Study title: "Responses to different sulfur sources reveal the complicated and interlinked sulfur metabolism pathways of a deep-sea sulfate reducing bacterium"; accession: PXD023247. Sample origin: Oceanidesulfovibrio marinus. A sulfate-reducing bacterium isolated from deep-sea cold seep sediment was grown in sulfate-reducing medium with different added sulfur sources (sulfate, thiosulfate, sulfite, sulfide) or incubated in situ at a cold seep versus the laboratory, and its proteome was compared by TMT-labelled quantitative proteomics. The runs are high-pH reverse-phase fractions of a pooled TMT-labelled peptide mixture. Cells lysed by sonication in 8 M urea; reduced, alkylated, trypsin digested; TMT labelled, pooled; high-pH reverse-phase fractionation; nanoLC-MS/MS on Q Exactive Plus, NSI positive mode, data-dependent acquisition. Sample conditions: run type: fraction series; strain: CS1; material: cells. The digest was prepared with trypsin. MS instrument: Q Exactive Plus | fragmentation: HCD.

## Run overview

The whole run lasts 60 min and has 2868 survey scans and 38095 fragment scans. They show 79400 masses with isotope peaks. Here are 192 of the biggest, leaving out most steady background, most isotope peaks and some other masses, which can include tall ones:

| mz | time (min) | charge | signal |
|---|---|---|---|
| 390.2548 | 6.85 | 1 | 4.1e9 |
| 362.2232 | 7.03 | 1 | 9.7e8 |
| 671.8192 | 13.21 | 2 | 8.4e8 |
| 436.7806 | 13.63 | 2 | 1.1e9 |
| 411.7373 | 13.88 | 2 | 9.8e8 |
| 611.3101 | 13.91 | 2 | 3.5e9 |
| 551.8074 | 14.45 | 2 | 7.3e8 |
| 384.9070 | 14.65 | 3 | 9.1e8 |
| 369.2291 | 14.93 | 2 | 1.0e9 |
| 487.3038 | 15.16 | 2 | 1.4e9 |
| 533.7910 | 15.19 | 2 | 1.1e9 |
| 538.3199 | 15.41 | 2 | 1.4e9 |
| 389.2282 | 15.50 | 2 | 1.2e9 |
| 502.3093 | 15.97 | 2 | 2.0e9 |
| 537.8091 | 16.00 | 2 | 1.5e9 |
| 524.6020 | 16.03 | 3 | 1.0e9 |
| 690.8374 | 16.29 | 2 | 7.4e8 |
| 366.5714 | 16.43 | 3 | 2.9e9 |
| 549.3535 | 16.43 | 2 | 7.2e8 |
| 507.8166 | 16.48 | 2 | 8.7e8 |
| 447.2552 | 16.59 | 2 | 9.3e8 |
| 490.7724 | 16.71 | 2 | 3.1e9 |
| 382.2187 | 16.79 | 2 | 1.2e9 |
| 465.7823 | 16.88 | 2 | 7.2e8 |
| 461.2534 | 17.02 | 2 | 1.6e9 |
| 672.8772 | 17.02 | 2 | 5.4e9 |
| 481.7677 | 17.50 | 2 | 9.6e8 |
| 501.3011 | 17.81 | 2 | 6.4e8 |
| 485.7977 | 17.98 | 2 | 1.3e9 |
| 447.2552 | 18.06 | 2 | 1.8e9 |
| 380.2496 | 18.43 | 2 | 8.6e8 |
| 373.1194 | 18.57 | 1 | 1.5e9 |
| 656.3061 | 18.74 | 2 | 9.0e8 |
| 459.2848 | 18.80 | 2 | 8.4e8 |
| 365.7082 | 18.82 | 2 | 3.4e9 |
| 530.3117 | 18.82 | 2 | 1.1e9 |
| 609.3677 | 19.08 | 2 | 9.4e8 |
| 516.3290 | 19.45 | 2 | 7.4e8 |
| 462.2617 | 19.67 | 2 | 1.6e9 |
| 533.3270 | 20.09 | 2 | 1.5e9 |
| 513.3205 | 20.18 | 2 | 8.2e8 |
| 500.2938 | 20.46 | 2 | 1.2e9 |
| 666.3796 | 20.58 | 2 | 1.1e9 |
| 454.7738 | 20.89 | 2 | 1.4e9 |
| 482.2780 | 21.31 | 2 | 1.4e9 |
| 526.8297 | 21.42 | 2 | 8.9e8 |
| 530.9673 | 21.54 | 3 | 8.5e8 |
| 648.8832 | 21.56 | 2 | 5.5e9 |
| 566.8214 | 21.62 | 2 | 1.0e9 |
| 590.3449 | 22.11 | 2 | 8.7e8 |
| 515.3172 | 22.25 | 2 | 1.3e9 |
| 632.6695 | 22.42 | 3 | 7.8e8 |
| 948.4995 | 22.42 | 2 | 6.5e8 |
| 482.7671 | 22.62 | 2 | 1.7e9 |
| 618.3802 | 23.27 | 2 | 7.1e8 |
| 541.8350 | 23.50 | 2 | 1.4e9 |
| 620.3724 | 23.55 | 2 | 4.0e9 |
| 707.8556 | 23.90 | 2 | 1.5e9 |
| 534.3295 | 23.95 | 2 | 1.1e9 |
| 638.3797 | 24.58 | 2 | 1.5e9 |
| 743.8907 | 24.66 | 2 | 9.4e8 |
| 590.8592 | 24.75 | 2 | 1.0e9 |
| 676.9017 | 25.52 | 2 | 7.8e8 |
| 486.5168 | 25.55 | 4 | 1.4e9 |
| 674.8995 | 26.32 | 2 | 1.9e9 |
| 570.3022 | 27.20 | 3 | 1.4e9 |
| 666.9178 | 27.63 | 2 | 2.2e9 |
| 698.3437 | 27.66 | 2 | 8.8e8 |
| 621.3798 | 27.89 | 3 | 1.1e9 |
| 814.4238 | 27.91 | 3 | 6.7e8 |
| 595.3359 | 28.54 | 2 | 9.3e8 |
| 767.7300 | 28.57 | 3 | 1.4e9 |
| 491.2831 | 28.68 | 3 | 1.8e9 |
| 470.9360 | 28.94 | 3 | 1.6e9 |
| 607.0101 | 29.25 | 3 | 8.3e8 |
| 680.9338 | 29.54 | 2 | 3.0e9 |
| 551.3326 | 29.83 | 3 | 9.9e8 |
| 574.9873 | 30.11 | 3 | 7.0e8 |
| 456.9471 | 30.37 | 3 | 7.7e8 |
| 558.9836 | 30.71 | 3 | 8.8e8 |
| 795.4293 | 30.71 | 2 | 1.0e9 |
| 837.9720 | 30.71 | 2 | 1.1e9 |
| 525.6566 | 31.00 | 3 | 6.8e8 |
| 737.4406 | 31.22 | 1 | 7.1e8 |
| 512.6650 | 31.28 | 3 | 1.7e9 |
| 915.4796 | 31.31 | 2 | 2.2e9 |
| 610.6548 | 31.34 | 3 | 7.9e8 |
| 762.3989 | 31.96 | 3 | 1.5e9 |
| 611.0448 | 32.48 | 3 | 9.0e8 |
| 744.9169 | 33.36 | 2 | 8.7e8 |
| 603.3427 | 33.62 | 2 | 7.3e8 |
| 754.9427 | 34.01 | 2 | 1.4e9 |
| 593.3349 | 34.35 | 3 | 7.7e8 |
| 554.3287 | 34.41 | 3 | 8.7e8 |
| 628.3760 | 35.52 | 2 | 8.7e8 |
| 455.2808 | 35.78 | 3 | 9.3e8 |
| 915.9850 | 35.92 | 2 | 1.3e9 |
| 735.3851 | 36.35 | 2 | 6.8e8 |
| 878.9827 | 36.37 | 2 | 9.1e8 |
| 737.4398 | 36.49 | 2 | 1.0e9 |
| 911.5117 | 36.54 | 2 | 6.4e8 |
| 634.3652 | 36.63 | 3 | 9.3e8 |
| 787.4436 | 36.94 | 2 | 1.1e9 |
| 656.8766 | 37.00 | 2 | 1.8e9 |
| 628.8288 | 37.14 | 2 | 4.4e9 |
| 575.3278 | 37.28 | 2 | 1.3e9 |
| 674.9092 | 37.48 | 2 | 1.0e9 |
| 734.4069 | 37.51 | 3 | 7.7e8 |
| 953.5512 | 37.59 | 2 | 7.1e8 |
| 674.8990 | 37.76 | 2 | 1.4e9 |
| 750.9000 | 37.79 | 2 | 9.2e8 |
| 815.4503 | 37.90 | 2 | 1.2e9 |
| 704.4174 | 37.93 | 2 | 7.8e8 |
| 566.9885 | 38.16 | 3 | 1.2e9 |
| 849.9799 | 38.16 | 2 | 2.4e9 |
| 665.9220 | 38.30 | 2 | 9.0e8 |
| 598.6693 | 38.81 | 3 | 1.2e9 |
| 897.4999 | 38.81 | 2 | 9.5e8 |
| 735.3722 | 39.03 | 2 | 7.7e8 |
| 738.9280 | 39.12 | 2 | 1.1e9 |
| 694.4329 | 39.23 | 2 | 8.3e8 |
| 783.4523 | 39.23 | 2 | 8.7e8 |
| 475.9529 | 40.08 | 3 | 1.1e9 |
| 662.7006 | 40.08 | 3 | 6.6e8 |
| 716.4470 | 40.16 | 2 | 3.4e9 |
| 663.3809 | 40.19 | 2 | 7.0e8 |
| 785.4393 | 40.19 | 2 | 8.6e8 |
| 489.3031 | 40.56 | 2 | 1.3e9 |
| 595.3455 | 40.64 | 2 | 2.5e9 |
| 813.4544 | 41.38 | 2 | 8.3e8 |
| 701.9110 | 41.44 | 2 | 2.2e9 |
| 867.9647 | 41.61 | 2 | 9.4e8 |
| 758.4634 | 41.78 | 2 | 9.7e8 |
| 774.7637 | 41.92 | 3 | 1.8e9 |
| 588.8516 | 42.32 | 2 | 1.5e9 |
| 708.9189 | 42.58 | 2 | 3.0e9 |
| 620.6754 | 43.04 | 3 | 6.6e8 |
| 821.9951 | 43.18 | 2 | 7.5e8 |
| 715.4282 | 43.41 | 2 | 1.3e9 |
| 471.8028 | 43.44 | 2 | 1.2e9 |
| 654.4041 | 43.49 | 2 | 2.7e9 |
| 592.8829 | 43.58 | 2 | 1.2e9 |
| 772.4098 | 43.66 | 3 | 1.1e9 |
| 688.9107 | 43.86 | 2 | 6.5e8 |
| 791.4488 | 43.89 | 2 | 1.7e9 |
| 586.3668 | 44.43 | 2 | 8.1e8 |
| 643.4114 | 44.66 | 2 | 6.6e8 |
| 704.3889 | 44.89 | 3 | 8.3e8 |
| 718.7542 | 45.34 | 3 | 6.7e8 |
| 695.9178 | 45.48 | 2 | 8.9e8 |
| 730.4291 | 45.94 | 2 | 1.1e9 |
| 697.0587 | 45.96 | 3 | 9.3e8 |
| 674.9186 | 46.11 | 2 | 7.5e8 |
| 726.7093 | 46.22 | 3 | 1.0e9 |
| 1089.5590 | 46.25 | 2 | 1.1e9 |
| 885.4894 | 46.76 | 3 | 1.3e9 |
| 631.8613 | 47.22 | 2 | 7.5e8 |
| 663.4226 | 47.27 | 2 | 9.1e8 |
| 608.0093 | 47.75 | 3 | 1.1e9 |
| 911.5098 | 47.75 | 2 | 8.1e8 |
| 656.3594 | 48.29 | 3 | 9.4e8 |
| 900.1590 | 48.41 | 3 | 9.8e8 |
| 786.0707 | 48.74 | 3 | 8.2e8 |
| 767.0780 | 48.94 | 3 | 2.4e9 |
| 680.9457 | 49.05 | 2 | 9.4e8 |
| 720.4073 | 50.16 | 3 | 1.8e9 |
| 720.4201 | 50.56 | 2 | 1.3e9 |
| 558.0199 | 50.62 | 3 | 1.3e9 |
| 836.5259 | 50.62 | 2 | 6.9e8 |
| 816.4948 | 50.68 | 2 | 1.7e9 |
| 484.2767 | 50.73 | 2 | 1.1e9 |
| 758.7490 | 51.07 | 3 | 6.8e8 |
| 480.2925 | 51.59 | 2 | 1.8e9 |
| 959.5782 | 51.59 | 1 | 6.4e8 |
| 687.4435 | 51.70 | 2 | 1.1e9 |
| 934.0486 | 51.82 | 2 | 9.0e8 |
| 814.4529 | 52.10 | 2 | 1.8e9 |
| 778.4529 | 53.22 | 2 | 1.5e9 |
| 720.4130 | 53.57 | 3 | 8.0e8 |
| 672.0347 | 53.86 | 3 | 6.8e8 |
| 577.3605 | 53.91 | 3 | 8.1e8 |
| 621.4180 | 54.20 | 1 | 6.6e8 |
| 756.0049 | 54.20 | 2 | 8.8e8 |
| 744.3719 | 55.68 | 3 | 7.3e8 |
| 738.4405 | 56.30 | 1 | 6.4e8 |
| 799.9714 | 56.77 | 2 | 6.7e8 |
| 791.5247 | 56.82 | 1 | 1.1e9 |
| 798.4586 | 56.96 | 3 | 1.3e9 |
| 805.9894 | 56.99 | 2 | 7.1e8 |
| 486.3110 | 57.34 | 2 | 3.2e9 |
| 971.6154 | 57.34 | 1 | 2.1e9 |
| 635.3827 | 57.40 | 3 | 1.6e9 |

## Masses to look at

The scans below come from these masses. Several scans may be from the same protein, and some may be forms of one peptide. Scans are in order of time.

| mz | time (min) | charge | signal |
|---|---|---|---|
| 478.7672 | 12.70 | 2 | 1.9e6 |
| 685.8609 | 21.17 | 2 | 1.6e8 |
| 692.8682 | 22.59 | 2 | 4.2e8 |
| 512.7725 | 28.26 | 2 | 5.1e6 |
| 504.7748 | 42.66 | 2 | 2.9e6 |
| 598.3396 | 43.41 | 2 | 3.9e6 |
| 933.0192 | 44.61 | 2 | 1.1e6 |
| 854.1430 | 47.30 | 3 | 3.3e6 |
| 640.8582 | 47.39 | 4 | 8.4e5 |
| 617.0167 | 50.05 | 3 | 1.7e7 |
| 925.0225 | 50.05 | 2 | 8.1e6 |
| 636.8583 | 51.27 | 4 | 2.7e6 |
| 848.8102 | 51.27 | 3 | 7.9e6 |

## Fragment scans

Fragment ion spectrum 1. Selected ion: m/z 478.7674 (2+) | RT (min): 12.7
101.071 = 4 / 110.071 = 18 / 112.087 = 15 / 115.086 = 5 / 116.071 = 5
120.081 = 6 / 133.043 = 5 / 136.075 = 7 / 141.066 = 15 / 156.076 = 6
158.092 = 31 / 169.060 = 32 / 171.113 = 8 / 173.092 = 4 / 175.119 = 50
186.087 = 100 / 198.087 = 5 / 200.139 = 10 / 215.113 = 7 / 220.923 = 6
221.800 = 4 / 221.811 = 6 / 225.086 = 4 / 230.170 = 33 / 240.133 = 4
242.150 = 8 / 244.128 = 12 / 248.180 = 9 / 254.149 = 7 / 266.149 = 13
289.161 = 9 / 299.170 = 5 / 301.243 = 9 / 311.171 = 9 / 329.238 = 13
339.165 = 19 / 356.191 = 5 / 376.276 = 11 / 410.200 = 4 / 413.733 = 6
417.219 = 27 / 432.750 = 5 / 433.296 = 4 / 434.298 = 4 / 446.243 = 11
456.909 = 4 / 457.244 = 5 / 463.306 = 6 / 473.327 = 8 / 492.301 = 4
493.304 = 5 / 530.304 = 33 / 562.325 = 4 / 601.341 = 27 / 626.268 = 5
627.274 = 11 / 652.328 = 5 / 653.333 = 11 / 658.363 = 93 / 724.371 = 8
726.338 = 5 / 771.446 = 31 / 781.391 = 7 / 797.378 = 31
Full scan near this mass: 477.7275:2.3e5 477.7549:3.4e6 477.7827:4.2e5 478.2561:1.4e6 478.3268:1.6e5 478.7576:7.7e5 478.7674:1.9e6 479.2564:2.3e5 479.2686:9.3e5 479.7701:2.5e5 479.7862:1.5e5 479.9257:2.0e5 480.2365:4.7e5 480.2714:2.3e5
Peptide call: ANLGALQNR
Match probability: 99%
Protein: a variant or close relative of Flagellin (DQK91_00320, A0A6P1ZKT9)
Ions assigned: 101.071 = immonium Q | 112.087 = immonium R-NH3 | 158.092 = a(2) | 169.060 = b(2)-NH3 | 171.113 = int(LG) | 175.119 = y(1) | 186.087 = b(2) | 242.150 = int(LQ) | 289.161 = y(2) | 299.170 = b(3) | 339.165 = b(4)-NH3 | 356.191 = b(4) | 410.200 = b(5)-NH3 | 417.219 = y(3) | 530.304 = y(4) | 601.341 = y(5) | 658.363 = y(6) | 771.446 = y(7)

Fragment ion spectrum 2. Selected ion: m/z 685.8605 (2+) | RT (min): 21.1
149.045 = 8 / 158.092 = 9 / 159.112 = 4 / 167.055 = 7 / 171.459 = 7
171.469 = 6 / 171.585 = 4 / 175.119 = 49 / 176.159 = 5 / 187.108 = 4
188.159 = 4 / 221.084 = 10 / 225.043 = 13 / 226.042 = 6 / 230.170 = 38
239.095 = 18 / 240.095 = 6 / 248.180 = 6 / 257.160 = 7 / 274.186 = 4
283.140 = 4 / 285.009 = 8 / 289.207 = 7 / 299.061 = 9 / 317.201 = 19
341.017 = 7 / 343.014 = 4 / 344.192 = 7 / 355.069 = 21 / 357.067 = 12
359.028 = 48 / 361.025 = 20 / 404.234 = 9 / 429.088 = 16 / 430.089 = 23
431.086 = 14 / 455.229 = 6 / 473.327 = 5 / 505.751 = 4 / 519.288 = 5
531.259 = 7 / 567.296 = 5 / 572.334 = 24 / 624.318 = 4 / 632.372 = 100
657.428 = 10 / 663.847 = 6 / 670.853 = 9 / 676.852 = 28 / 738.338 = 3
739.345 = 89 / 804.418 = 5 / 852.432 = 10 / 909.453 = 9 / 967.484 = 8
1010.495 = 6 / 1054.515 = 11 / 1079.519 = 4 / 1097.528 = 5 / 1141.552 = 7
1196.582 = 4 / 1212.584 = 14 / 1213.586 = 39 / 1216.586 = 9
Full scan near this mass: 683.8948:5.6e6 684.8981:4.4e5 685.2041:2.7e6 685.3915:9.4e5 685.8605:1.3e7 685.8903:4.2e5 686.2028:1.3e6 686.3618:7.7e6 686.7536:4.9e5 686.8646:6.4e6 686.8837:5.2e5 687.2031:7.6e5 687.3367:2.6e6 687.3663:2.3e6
Peptide call: [+229.1629]-SSYGDLGTSVR
Match probability: 99%
Protein: Flagellin (DQK91_00320, A0A6P1ZKT9)
Ions assigned: 158.092 = y(1)-NH3 | 159.112 = int(SV-CO) | 175.119 = y(1) | 187.108 = int(SV) | 230.170 = intact tag | 257.160 = y(2)-NH3 | 274.186 = y(2) | 289.207 = a(1) | 317.201 = b(1) | 344.192 = y(3)-NH3 | 404.234 = b(2) | 519.288 = y(5) | 567.296 = b(3) | 624.318 = b(4) | 632.372 = y(6) | 676.852 = p-H2O++ | 739.345 = b(5) | 804.418 = y(8) | 852.432 = b(6) | 909.453 = b(7) | 967.484 = y(9) | 1010.495 = b(8) | 1054.515 = y(10) | 1079.519 = b(9)-H2O | 1097.528 = b(9)

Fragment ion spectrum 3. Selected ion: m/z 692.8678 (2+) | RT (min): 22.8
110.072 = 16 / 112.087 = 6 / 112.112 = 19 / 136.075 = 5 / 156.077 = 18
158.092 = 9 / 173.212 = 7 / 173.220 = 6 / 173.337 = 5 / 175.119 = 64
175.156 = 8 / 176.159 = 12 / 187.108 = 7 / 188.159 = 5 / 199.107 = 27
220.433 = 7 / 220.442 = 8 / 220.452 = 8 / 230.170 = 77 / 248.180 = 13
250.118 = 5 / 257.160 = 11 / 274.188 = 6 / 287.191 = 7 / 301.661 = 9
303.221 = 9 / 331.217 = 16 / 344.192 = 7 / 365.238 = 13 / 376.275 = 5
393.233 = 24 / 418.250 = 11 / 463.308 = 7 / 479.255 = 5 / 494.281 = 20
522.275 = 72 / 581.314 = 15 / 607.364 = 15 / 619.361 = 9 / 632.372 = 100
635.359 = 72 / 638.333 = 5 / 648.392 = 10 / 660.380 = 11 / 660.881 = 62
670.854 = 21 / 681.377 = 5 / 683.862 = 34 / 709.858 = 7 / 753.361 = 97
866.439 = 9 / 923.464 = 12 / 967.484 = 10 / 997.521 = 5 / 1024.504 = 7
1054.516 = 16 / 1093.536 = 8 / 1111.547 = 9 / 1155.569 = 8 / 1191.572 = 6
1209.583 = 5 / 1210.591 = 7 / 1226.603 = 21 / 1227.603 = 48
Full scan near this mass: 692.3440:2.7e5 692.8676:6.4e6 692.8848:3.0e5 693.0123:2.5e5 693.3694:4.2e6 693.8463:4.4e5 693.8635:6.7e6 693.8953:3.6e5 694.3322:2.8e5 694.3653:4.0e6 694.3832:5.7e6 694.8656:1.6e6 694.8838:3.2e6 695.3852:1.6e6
Peptide call: [+229.1629]-TSYGDLGTSVR
Match probability: 99%
Protein: a variant or close relative of Flagellin (DQK91_00320, A0A6P1ZKT9)
Ions assigned: 112.087 = immonium R-NH3 | 136.075 = immonium Y | 158.092 = y(1)-NH3 | 175.119 = y(1) | 230.170 = intact tag | 257.160 = y(2)-NH3 | 274.188 = y(2) | 303.221 = a(1) | 331.217 = b(1) | 344.192 = y(3)-NH3 | 418.250 = b(2) | 581.314 = b(3) | 632.372 = y(6) | 638.333 = b(4) | 683.862 = p-H2O++ | 753.361 = b(5) | 866.439 = b(6) | 923.464 = b(7) | 967.484 = y(9) | 1024.504 = b(8) | 1054.516 = y(10) | 1093.536 = b(9)-H2O | 1111.547 = b(9)

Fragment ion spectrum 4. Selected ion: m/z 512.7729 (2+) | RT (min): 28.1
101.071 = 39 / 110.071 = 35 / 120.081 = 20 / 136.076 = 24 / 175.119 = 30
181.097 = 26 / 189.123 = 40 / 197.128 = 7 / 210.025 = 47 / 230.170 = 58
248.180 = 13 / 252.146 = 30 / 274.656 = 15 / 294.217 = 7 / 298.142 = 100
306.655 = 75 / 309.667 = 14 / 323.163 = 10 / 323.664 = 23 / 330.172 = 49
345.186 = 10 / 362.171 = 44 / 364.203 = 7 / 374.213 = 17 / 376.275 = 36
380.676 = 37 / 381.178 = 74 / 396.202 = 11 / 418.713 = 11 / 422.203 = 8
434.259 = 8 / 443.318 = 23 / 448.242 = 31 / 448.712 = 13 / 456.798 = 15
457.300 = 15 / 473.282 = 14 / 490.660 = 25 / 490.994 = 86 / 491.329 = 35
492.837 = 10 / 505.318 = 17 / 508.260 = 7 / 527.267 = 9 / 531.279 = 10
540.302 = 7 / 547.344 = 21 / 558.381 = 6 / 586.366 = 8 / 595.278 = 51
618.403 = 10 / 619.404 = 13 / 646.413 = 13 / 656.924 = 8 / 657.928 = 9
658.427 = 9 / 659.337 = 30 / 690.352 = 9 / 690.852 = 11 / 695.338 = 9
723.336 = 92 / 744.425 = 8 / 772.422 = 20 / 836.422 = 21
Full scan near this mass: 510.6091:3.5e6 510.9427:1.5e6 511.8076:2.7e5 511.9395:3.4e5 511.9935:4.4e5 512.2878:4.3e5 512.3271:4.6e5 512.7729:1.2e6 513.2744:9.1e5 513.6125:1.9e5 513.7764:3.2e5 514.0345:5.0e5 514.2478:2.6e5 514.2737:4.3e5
Peptide call: [+229.1629]-M[+15.9949]AM[+15.9949]QLLG
Match probability: 90%
Protein: Flagellin (DQK91_00320, A0A6P1ZKT9)
Ions assigned: 101.071 = immonium Q | 189.123 = y(2) | 230.170 = intact tag | 448.242 = b(2) | 531.279 = b(3)-CH4SO | 595.278 = b(3) | 659.337 = b(4)-CH4SO | 695.338 = a(4) | 723.336 = b(4) | 772.422 = b(5)-CH4SO | 836.422 = b(5)

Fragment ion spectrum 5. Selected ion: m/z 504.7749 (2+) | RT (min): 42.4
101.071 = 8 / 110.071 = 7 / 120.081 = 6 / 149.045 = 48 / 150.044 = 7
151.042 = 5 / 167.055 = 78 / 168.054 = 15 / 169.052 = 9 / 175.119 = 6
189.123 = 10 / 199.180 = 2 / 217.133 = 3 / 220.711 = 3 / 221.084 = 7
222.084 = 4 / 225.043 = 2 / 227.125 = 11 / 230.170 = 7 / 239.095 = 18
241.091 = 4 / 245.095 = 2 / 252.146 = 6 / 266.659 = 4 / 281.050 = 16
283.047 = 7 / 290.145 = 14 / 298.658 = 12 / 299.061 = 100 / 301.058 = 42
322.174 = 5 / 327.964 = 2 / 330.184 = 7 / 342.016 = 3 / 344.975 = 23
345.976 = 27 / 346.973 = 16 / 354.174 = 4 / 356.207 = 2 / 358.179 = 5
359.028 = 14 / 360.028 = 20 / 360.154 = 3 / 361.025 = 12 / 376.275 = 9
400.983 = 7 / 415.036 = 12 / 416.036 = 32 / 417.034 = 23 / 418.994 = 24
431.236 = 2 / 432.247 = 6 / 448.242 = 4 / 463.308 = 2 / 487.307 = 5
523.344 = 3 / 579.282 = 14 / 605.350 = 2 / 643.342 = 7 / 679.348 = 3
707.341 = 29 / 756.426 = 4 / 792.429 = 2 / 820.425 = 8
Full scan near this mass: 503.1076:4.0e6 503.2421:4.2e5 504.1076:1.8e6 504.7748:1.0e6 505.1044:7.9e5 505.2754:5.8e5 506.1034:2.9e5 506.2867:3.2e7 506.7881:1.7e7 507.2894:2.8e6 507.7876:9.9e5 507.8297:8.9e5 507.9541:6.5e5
Peptide call: [+229.1629]-M[+15.9949]AMQLLG
Match probability: 45%
Could also be: [+229.1629]-MAM[+15.9949]QLLG, 45%
Too few site-determining ions to place the modification firmly.
Protein: Flagellin (DQK91_00320, A0A6P1ZKT9)
Ions assigned under the best match: 101.071 = immonium Q | 189.123 = y(2) | 230.170 = intact tag | 448.242 = b(2) | 579.282 = b(3) | 643.342 = b(4)-CH4SO | 679.348 = a(4) | 707.341 = b(4) | 756.426 = b(5)-CH4SO | 792.429 = a(5) | 820.425 = b(5)

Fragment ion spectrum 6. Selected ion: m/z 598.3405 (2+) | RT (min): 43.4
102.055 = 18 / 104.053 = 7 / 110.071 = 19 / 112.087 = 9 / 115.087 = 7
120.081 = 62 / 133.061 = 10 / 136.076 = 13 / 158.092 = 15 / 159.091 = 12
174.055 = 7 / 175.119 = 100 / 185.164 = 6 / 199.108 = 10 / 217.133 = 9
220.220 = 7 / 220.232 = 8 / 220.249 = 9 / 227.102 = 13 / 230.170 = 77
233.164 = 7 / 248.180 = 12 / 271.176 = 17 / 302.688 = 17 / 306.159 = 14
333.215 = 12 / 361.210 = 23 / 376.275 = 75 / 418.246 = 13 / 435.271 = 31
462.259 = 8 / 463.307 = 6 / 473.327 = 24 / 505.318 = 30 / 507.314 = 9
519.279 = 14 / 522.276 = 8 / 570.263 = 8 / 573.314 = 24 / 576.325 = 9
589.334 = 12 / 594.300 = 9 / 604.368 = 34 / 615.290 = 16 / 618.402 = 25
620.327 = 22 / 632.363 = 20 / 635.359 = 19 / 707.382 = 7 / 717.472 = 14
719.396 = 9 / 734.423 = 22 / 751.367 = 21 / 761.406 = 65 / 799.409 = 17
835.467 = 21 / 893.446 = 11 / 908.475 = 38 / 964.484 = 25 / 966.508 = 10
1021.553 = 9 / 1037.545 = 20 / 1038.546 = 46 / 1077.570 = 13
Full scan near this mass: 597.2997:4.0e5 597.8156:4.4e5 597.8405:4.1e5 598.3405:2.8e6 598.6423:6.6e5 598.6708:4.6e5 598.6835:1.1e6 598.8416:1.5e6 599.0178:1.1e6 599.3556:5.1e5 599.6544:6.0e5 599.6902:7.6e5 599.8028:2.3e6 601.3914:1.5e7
Peptide call: [+229.1629]-MTGIEFLR
Match probability: 99%
Protein: Response regulator (DQK91_15545, A0A6P1ZEN5)
Ions assigned: 102.055 = immonium E | 104.053 = immonium M | 112.087 = immonium R-NH3 | 120.081 = immonium F | 158.092 = y(1)-NH3 | 175.119 = y(1) | 230.170 = intact tag | 271.176 = y(2)-NH3 | 333.215 = a(1) | 361.210 = b(1) | 418.246 = y(3)-NH3 | 435.271 = y(3) | 462.259 = b(2) | 519.279 = b(3) | 589.334 = p-H2O++ | 604.368 = a(4) | 632.363 = b(4) | 734.423 = y(6) | 761.406 = b(5) | 835.467 = y(7) | 908.475 = b(6) | 1021.553 = b(7)

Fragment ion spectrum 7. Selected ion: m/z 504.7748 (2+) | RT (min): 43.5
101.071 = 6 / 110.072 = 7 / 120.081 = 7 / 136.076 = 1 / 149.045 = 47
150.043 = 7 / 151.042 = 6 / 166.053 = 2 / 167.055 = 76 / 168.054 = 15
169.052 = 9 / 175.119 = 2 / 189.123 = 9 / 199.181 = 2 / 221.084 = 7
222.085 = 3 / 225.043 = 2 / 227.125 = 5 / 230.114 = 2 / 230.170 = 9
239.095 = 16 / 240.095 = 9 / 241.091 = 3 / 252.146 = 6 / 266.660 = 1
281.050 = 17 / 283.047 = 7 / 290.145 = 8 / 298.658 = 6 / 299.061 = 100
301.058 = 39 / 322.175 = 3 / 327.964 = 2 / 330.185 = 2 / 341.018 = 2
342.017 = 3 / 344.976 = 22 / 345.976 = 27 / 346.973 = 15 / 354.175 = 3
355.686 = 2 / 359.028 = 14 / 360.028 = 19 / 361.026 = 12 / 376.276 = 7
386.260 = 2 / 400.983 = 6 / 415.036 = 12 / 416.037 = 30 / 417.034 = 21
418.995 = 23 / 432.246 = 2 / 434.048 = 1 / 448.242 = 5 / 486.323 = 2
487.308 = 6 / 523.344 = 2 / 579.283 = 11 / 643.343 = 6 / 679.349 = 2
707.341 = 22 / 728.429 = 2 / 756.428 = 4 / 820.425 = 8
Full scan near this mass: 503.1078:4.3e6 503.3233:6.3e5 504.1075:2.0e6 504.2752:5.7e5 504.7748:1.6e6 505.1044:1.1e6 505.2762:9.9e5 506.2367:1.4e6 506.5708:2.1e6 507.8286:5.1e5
Against scan 4, the neutral mass is about 16.00 Da lighter. Shared peaks include scan 4's b(2) and y(2). Shifted by that mass: that scan's b(3) to 579.283, b(4) to 707.341, b(5) to 820.425.
Peptide call: [+229.1629]-M[+15.9949]AMQLLG
Match probability: 65%
Could also be: [+229.1629]-MAM[+15.9949]QLLG, 25%
Too few site-determining ions to place the modification firmly.
Protein: Flagellin (DQK91_00320, A0A6P1ZKT9)
Ions assigned under the best match: 101.071 = immonium Q | 189.123 = y(2) | 230.170 = intact tag | 448.242 = b(2) | 579.283 = b(3) | 643.343 = b(4)-CH4SO | 679.349 = a(4) | 707.341 = b(4) | 756.428 = b(5)-CH4SO | 820.425 = b(5)

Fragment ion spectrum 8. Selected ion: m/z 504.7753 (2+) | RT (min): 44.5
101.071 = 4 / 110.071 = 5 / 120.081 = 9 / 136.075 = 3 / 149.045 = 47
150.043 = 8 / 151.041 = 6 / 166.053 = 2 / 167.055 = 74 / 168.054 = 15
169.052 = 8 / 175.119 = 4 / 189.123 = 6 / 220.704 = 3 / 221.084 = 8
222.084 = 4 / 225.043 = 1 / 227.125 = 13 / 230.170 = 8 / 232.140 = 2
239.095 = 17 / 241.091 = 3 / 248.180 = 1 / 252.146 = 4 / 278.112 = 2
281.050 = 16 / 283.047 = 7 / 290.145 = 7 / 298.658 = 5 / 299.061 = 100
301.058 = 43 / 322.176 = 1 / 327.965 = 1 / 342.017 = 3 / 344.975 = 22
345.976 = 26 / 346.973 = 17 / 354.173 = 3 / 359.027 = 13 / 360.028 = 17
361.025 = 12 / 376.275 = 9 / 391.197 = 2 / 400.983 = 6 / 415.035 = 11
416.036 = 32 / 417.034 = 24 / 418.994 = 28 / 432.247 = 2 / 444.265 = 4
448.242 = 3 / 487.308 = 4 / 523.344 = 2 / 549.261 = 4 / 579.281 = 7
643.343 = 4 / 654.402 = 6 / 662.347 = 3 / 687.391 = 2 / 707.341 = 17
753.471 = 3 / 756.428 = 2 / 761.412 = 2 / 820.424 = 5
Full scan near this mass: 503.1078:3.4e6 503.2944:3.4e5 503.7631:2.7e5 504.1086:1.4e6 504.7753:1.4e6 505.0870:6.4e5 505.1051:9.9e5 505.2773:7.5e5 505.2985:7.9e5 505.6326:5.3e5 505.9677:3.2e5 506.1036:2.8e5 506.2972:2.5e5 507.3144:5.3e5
Peptide call: [+229.1629]-M[+15.9949]AMQLLG
Match probability: 50%
Could also be: [+229.1629]-MAM[+15.9949]QLLG, 40%
Too few site-determining ions to place the modification firmly.
Protein: Flagellin (DQK91_00320, A0A6P1ZKT9)
Ions assigned under the best match: 101.071 = immonium Q | 189.123 = y(2) | 230.170 = intact tag | 448.242 = b(2) | 579.281 = b(3) | 643.343 = b(4)-CH4SO | 707.341 = b(4) | 756.428 = b(5)-CH4SO | 820.424 = b(5)
Likely also present: [+229.1629]-DVPIVVLSTEGR [z=3] - 175.119 = y(1) | 232.140 = y(2) | 444.265 = b(2) | 549.261 = y(5) | 654.402 = b(4) | 662.347 = y(6) | 753.471 = b(5) | 761.412 = y(7)

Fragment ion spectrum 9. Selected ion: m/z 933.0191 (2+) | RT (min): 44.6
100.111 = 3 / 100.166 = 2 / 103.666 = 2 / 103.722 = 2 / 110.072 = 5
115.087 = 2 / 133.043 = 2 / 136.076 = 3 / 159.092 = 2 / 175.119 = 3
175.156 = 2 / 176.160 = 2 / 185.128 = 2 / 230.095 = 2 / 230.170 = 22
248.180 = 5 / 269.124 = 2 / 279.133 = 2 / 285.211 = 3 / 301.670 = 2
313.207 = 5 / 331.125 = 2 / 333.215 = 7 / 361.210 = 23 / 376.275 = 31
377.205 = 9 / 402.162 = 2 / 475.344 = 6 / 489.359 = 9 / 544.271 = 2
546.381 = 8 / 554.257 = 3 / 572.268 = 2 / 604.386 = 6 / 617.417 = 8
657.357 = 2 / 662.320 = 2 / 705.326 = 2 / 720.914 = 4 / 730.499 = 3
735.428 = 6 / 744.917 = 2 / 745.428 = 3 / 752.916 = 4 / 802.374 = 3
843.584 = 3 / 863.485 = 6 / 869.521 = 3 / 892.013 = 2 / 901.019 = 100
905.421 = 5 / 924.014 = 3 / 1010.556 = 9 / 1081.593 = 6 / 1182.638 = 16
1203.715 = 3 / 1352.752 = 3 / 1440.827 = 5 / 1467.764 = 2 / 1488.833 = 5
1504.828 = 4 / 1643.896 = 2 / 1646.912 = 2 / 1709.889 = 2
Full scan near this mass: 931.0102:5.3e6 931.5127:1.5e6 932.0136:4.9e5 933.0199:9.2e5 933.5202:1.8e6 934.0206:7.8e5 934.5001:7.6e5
Peptide call: [+229.1629]-M[+15.9949]PGMSGSELLAAVK[+229.1629]
Match probability: 55%
Could also be: [+229.1629]-MPGM[+15.9949]SGSELLAAVK[+229.1629], 45%
Too few site-determining ions to place the modification firmly.
Protein: HDOD domain-containing protein (DQK91_15395, A0A6P1ZD48)
Ions assigned under the best match: 230.170 = intact tag | 376.275 = y(1) | 377.205 = b(1) | 475.344 = y(2) | 546.381 = y(3) | 617.417 = y(4) | 662.320 = b(4) | 730.499 = y(5) | 744.917 = y(13)++ | 843.584 = y(6) | 901.019 = p-CH4SO++ | 924.014 = p-H2O++ | 1203.715 = y(10) | 1488.833 = y(13)

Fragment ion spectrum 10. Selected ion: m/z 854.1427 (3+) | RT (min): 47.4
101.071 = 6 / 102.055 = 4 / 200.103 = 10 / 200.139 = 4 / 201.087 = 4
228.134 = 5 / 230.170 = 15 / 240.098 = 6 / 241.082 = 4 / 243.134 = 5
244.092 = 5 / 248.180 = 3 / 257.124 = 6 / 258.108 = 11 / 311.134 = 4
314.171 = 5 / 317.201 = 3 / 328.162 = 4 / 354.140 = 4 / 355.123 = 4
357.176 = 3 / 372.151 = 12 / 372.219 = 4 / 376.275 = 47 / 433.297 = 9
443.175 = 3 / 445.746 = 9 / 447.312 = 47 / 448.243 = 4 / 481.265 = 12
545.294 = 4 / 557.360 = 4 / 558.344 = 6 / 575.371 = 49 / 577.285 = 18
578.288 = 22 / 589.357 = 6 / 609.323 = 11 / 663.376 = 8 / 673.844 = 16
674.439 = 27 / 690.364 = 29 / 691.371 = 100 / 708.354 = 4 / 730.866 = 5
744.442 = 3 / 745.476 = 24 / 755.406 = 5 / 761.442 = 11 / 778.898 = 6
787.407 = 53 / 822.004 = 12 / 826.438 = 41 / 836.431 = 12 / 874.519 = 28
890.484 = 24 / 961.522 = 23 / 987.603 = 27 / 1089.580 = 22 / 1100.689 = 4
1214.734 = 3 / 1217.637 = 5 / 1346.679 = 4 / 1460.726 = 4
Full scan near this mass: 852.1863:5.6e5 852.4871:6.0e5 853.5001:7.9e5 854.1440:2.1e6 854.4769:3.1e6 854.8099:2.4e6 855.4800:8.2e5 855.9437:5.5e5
Peptide call: [+229.1629]-LM[+15.9949]VTAEAQQENIIEAVQAK[+229.1629]
Match probability: 99%
Protein: Response regulator (DQK91_15545, A0A6P1ZEN5)
Ions assigned: 101.071 = immonium Q | 102.055 = immonium E | 200.103 = int(AQ) | 200.139 = int(NI-CO) | 201.087 = int(AE) | 228.134 = int(NI) | 230.170 = intact tag | 240.098 = int(QE-H2O) | 243.134 = int(IE) | 244.092 = int(EN) | 257.124 = int(QQ) | 258.108 = int(QE) | 314.171 = int(IEA) | 328.162 = int(AQQ) | 354.140 = int(QEN-H2O) | 357.176 = int(ENI) | 372.151 = int(QEN) | 376.275 = y(1) | 447.312 = y(2) | 557.360 = y(3)-H2O | 558.344 = y(3)-NH3 | 575.371 = y(3) | 589.357 = b(3) | 674.439 = y(4) | 745.476 = y(5) | 761.442 = b(5) | 874.519 = y(6) | 890.484 = b(6) | 961.522 = b(7) | 987.603 = y(7) | 1089.580 = b(8) | 1100.689 = y(8) | 1214.734 = y(9) | 1217.637 = b(9) | 1346.679 = b(10) | 1460.726 = b(11)

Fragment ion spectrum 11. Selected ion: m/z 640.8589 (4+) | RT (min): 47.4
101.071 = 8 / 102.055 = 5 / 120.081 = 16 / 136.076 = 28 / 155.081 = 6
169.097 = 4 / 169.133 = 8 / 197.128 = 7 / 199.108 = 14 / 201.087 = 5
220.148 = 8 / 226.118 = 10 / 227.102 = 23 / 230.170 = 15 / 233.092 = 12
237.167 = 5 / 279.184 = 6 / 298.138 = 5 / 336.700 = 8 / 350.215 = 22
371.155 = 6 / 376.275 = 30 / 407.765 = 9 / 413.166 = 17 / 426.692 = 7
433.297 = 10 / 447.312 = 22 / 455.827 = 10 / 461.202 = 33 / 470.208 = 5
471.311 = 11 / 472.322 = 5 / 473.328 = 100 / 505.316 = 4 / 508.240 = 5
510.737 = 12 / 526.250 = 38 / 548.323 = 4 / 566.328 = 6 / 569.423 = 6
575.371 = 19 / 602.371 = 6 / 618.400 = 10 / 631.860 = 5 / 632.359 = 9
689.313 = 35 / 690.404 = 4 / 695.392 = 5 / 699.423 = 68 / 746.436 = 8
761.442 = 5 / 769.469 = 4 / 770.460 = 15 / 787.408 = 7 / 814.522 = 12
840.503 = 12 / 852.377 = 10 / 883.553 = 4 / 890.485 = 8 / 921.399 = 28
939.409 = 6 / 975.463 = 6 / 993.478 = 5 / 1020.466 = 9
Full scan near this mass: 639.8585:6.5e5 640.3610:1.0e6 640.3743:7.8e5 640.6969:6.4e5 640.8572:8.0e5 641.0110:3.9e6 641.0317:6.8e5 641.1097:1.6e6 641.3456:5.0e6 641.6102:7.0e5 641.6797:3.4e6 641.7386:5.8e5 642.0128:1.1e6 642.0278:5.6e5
Same neutral mass as scan 10, in a different charge state and at about the same time. Recurring here: that scan's b(5), b(6), y(1), y(2) and y(3).
Peptide call: [+229.1629]-LM[+15.9949]VTAEAQQENIIEAVQAK[+229.1629]
Match probability: 85%
Protein: Response regulator (DQK91_15545, A0A6P1ZEN5)
Ions assigned: 101.071 = immonium Q | 102.055 = immonium E | 230.170 = intact tag | 376.275 = y(1) | 447.312 = y(2) | 575.371 = y(3) | 690.404 = b(4) | 761.442 = b(5) | 890.485 = b(6)

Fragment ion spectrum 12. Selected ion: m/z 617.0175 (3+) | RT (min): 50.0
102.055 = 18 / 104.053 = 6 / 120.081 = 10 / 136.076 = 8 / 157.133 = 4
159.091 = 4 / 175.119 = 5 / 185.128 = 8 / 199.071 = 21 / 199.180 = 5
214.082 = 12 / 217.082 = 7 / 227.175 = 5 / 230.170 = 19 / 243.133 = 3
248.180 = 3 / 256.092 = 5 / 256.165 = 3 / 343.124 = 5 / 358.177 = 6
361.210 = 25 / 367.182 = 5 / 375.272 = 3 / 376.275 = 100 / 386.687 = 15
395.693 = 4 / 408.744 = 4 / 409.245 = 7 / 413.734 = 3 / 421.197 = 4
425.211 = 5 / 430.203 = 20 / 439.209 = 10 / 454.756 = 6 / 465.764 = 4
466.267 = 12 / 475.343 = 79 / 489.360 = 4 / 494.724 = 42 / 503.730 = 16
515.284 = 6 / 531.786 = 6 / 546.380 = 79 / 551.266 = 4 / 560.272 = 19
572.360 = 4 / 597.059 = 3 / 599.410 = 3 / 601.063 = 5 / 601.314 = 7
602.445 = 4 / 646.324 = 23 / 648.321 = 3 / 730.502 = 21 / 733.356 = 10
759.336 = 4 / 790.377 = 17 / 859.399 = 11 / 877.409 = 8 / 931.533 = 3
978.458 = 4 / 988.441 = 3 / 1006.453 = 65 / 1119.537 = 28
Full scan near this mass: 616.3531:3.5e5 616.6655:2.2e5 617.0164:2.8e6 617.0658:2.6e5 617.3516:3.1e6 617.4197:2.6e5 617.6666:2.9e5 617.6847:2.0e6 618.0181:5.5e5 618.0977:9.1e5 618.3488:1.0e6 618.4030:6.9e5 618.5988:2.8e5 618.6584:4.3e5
Peptide call: [+229.1629]-MPGMSGSELLAAVK[+229.1629]
Match probability: 99%
Protein: HDOD domain-containing protein (DQK91_15395, A0A6P1ZD48)
Ions assigned: 102.055 = immonium E | 104.053 = immonium M | 157.133 = int(LA-CO) | 185.128 = int(LA) | 199.071 = int(SE-H2O) | 199.180 = int(LL-CO) | 217.082 = int(SE) | 227.175 = int(LL) | 230.170 = intact tag | 243.133 = int(EL) | 256.165 = int(LAA) | 361.210 = b(1) | 376.275 = y(1) | 475.343 = y(2) | 515.284 = b(3) | 546.380 = y(3) | 599.410 = y(4)-H2O | 646.324 = b(4) | 730.502 = y(5) | 733.356 = b(5) | 790.377 = b(6) | 859.399 = b(7)-H2O | 877.409 = b(7) | 978.458 = a(8) | 988.441 = b(8)-H2O | 1006.453 = b(8) | 1119.537 = b(9)

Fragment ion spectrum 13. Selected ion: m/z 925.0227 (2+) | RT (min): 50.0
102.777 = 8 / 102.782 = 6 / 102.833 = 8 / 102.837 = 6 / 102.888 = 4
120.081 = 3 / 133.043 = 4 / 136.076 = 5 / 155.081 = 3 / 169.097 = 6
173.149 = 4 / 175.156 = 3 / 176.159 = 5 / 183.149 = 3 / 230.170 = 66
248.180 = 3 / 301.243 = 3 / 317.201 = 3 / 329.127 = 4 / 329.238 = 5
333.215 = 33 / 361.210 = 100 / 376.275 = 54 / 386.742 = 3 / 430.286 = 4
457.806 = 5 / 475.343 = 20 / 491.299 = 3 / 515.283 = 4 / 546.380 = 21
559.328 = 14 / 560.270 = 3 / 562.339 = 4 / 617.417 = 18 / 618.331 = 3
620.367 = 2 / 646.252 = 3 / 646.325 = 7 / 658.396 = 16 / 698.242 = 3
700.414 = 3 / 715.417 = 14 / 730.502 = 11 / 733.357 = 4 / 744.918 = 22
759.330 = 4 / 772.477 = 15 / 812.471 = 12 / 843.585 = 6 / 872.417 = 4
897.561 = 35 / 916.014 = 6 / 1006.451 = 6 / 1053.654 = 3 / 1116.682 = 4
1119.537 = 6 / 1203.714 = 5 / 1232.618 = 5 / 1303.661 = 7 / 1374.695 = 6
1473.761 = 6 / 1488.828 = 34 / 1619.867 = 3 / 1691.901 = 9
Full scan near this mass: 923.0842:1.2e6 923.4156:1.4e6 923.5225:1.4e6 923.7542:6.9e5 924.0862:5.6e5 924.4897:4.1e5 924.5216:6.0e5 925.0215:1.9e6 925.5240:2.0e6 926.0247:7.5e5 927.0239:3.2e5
Same neutral mass as scan 12, in a different charge state and at about the same time. Recurring here: scan 12's b(4), b(5), b(8), b(9), y(1), y(2), y(3) and y(5).
Peptide call: [+229.1629]-MPGMSGSELLAAVK[+229.1629]
Match probability: 99%
Protein: HDOD domain-containing protein (DQK91_15395, A0A6P1ZD48)
Ions assigned: 155.081 = int(PG) | 230.170 = intact tag | 333.215 = a(1) | 361.210 = b(1) | 376.275 = y(1) | 475.343 = y(2) | 515.283 = b(3) | 546.380 = y(3) | 617.417 = y(4) | 618.331 = a(4) | 646.325 = b(4) | 730.502 = y(5) | 733.357 = b(5) | 744.918 = y(13)++ | 843.585 = y(6) | 916.014 = p-H2O++ | 1006.451 = b(8) | 1116.682 = y(9) | 1119.537 = b(9) | 1203.714 = y(10) | 1232.618 = b(10) | 1303.661 = b(11) | 1374.695 = b(12) | 1473.761 = b(13) | 1488.828 = y(13)

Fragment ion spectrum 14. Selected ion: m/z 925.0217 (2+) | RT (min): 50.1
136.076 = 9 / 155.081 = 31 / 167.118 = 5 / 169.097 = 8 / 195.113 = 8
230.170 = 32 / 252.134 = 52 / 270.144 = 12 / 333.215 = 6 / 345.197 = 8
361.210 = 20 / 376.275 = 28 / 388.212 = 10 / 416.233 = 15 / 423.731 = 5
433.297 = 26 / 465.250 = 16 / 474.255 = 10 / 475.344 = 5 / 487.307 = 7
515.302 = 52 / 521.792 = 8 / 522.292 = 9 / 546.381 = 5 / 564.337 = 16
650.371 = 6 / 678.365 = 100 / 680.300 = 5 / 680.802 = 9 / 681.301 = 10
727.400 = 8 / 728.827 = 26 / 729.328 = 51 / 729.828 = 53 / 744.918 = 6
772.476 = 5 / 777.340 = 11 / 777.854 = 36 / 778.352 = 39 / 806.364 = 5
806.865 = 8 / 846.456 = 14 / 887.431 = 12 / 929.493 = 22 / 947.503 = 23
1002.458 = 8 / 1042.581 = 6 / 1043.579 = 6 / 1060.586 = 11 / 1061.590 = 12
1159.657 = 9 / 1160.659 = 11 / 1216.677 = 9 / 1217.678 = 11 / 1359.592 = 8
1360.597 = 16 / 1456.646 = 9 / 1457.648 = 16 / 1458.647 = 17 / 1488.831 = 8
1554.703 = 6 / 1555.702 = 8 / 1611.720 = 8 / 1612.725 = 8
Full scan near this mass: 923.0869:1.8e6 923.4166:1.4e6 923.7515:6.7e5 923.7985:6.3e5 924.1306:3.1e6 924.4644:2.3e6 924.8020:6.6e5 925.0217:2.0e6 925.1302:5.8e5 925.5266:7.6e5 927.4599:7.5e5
Same neutral mass as scan 12, in a different charge state and at about the same time. The peaks in common include that scan's b(1), y(1), y(2) and y(3).
Peptide call: [+229.1629]-MPGMSGSELLAAVK[+229.1629]
Match probability: 90%
Protein: HDOD domain-containing protein (DQK91_15395, A0A6P1ZD48)
Ions assigned: 230.170 = intact tag | 333.215 = a(1) | 361.210 = b(1) | 376.275 = y(1) | 475.344 = y(2) | 546.381 = y(3) | 744.918 = y(13)++ | 1488.831 = y(13)

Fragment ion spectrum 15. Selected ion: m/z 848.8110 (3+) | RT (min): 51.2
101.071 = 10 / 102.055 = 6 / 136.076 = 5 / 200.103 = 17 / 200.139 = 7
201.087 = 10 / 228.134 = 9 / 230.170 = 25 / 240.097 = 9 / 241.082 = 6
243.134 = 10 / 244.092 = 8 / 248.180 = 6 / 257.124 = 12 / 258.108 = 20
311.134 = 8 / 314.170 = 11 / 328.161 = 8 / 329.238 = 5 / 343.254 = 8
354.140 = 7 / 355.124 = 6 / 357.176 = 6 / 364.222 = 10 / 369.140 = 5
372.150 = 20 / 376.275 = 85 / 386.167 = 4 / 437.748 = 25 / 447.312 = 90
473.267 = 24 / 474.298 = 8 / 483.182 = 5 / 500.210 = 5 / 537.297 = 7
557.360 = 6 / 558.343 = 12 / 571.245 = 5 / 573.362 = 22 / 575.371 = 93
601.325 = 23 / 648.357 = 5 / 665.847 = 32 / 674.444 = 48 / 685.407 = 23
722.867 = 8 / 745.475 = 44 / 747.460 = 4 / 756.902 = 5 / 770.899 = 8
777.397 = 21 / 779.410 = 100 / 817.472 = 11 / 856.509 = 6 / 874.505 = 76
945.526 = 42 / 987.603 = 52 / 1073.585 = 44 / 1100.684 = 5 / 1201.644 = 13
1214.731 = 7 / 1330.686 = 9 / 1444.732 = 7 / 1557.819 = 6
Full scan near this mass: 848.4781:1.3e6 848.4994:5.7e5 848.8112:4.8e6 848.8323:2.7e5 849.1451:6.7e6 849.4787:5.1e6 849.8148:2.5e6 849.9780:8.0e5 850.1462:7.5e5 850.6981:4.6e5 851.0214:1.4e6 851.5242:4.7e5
Against scan 10, the neutral mass is about 16.00 Da lighter. The peaks in common include that scan's y(1), y(2), y(3), y(4), y(5), y(7), y(8) and y(9). Shifted by that mass: scan 10's b(3) to 573.362, b(7) to 945.526, b(8) to 1073.585, b(9) to 1201.644, b(10) to 1330.686.
Peptide call: [+229.1629]-LMVTAEAQQENIIEAVQAK[+229.1629]
Match probability: 99%
Protein: Response regulator (DQK91_15545, A0A6P1ZEN5)
Ions assigned: 101.071 = immonium Q | 102.055 = immonium E | 200.103 = int(AQ) | 200.139 = int(NI-CO) | 201.087 = int(AE) | 228.134 = int(NI) | 230.170 = intact tag | 240.097 = int(QE-H2O) | 243.134 = int(IE) | 244.092 = int(EN) | 257.124 = int(QQ) | 258.108 = int(QE) | 314.170 = int(IEA) | 328.161 = int(AQQ) | 343.254 = b(1) | 354.140 = int(QEN-H2O) | 357.176 = int(ENI) | 372.150 = int(QEN) | 376.275 = y(1) | 386.167 = int(QQE) | 447.312 = y(2) | 474.298 = b(2) | 500.210 = int(QQEN) | 557.360 = y(3)-H2O | 558.343 = y(3)-NH3 | 573.362 = b(3) | 575.371 = y(3) | 674.444 = y(4) | 745.475 = y(5) | 856.509 = y(6)-H2O | 945.526 = b(7) | 987.603 = y(7) | 1073.585 = b(8) | 1100.684 = y(8) | 1201.644 = b(9) | 1214.731 = y(9) | 1330.686 = b(10) | 1444.732 = b(11) | 1557.819 = b(12)

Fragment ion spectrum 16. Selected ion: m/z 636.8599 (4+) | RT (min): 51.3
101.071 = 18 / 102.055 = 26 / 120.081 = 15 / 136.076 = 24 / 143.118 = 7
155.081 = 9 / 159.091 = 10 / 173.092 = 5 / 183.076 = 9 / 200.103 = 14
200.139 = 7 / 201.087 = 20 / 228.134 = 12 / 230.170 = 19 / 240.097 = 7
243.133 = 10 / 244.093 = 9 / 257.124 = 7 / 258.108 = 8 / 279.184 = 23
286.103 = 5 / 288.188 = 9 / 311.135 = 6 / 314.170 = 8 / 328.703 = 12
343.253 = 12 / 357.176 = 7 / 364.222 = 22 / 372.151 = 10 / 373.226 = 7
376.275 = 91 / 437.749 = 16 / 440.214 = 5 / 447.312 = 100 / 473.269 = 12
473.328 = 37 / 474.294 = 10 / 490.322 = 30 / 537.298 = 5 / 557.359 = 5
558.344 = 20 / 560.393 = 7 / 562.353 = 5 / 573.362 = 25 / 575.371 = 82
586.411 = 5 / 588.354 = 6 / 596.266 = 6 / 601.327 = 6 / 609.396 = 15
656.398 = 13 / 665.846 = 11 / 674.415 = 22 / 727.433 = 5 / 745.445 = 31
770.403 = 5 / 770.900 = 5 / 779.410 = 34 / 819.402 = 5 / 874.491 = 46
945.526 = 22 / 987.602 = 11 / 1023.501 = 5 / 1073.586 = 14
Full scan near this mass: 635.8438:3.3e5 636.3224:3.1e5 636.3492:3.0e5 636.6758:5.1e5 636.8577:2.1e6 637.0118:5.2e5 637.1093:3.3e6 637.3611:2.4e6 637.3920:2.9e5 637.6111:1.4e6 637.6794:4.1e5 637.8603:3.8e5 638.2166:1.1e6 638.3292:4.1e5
The same neutral mass as scan 15, at another charge and at about the same time. Recurring here: that scan's b(2), b(3), b(7), b(8), y(1), y(2), y(3) and y(7).
Peptide call: [+229.1629]-LMVTAEAQQENIIEAVQAK[+229.1629]
Match probability: 99%
Protein: Response regulator (DQK91_15545, A0A6P1ZEN5)
Ions assigned: 101.071 = immonium Q | 102.055 = immonium E | 155.081 = int(TA-H2O) | 173.092 = int(TA) | 183.076 = int(AE-H2O) | 200.103 = int(AQ) | 200.139 = int(NI-CO) | 201.087 = int(AE) | 228.134 = int(NI) | 230.170 = intact tag | 240.097 = int(QE-H2O) | 243.133 = int(IE) | 244.093 = int(EN) | 257.124 = int(QQ) | 258.108 = int(QE) | 288.188 = y(3)++ | 314.170 = int(IEA) | 343.253 = b(1) | 357.176 = int(ENI) | 372.151 = int(QEN) | 376.275 = y(1) | 447.312 = y(2) | 474.294 = b(2) | 557.359 = y(3)-H2O | 558.344 = y(3)-NH3 | 573.362 = b(3) | 575.371 = y(3) | 656.398 = b(4)-H2O | 674.415 = b(4) | 727.433 = b(5)-H2O | 745.445 = b(5) | 874.491 = b(6) | 945.526 = b(7) | 987.602 = y(7) | 1073.586 = b(8)

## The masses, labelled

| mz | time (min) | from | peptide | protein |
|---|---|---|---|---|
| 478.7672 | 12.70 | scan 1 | ANLGALQNR | a variant or close relative of Flagellin (A0A6P1ZKT9) |
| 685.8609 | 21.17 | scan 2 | [+229.1629]-SSYGDLGTSVR | Flagellin (A0A6P1ZKT9) |
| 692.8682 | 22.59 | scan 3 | [+229.1629]-TSYGDLGTSVR | a variant or close relative of Flagellin (A0A6P1ZKT9) |
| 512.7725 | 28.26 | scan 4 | [+229.1629]-M[+15.9949]AM[+15.9949]QLLG | Flagellin (A0A6P1ZKT9) |
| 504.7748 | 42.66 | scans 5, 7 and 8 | [+229.1629]-M[+15.9949]AMQLLG (site uncertain) | Flagellin (A0A6P1ZKT9) |
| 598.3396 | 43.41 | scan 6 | [+229.1629]-MTGIEFLR | Response regulator (A0A6P1ZEN5) |
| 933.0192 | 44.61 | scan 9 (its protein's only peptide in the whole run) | [+229.1629]-M[+15.9949]PGMSGSELLAAVK[+229.1629] (site uncertain) | HDOD domain-containing protein (A0A6P1ZD48) (rests on one peptide) |
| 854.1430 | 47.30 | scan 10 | [+229.1629]-LM[+15.9949]VTAEAQQENIIEAVQAK[+229.1629] | Response regulator (A0A6P1ZEN5) |
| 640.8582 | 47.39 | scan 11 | [+229.1629]-LM[+15.9949]VTAEAQQENIIEAVQAK[+229.1629] | Response regulator (A0A6P1ZEN5) |
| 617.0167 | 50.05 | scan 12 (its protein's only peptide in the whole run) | [+229.1629]-MPGMSGSELLAAVK[+229.1629] | HDOD domain-containing protein (A0A6P1ZD48) (rests on one peptide) |
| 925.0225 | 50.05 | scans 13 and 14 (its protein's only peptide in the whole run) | [+229.1629]-MPGMSGSELLAAVK[+229.1629] | HDOD domain-containing protein (A0A6P1ZD48) (rests on one peptide) |
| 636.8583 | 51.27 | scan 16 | [+229.1629]-LMVTAEAQQENIIEAVQAK[+229.1629] | Response regulator (A0A6P1ZEN5) |
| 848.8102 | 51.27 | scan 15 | [+229.1629]-LMVTAEAQQENIIEAVQAK[+229.1629] | Response regulator (A0A6P1ZEN5) |

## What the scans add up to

- Scans 1, 2, 3, 4, 5, 7 and 8: 4 peptides of Flagellin (DQK91_00320, A0A6P1ZKT9) or of its close relatives.
- Scans 6, 10, 11, 15 and 16: 2 peptides of Response regulator (DQK91_15545, A0A6P1ZEN5). These scans cover residues 64-71 and 85-103 of its 126 residues.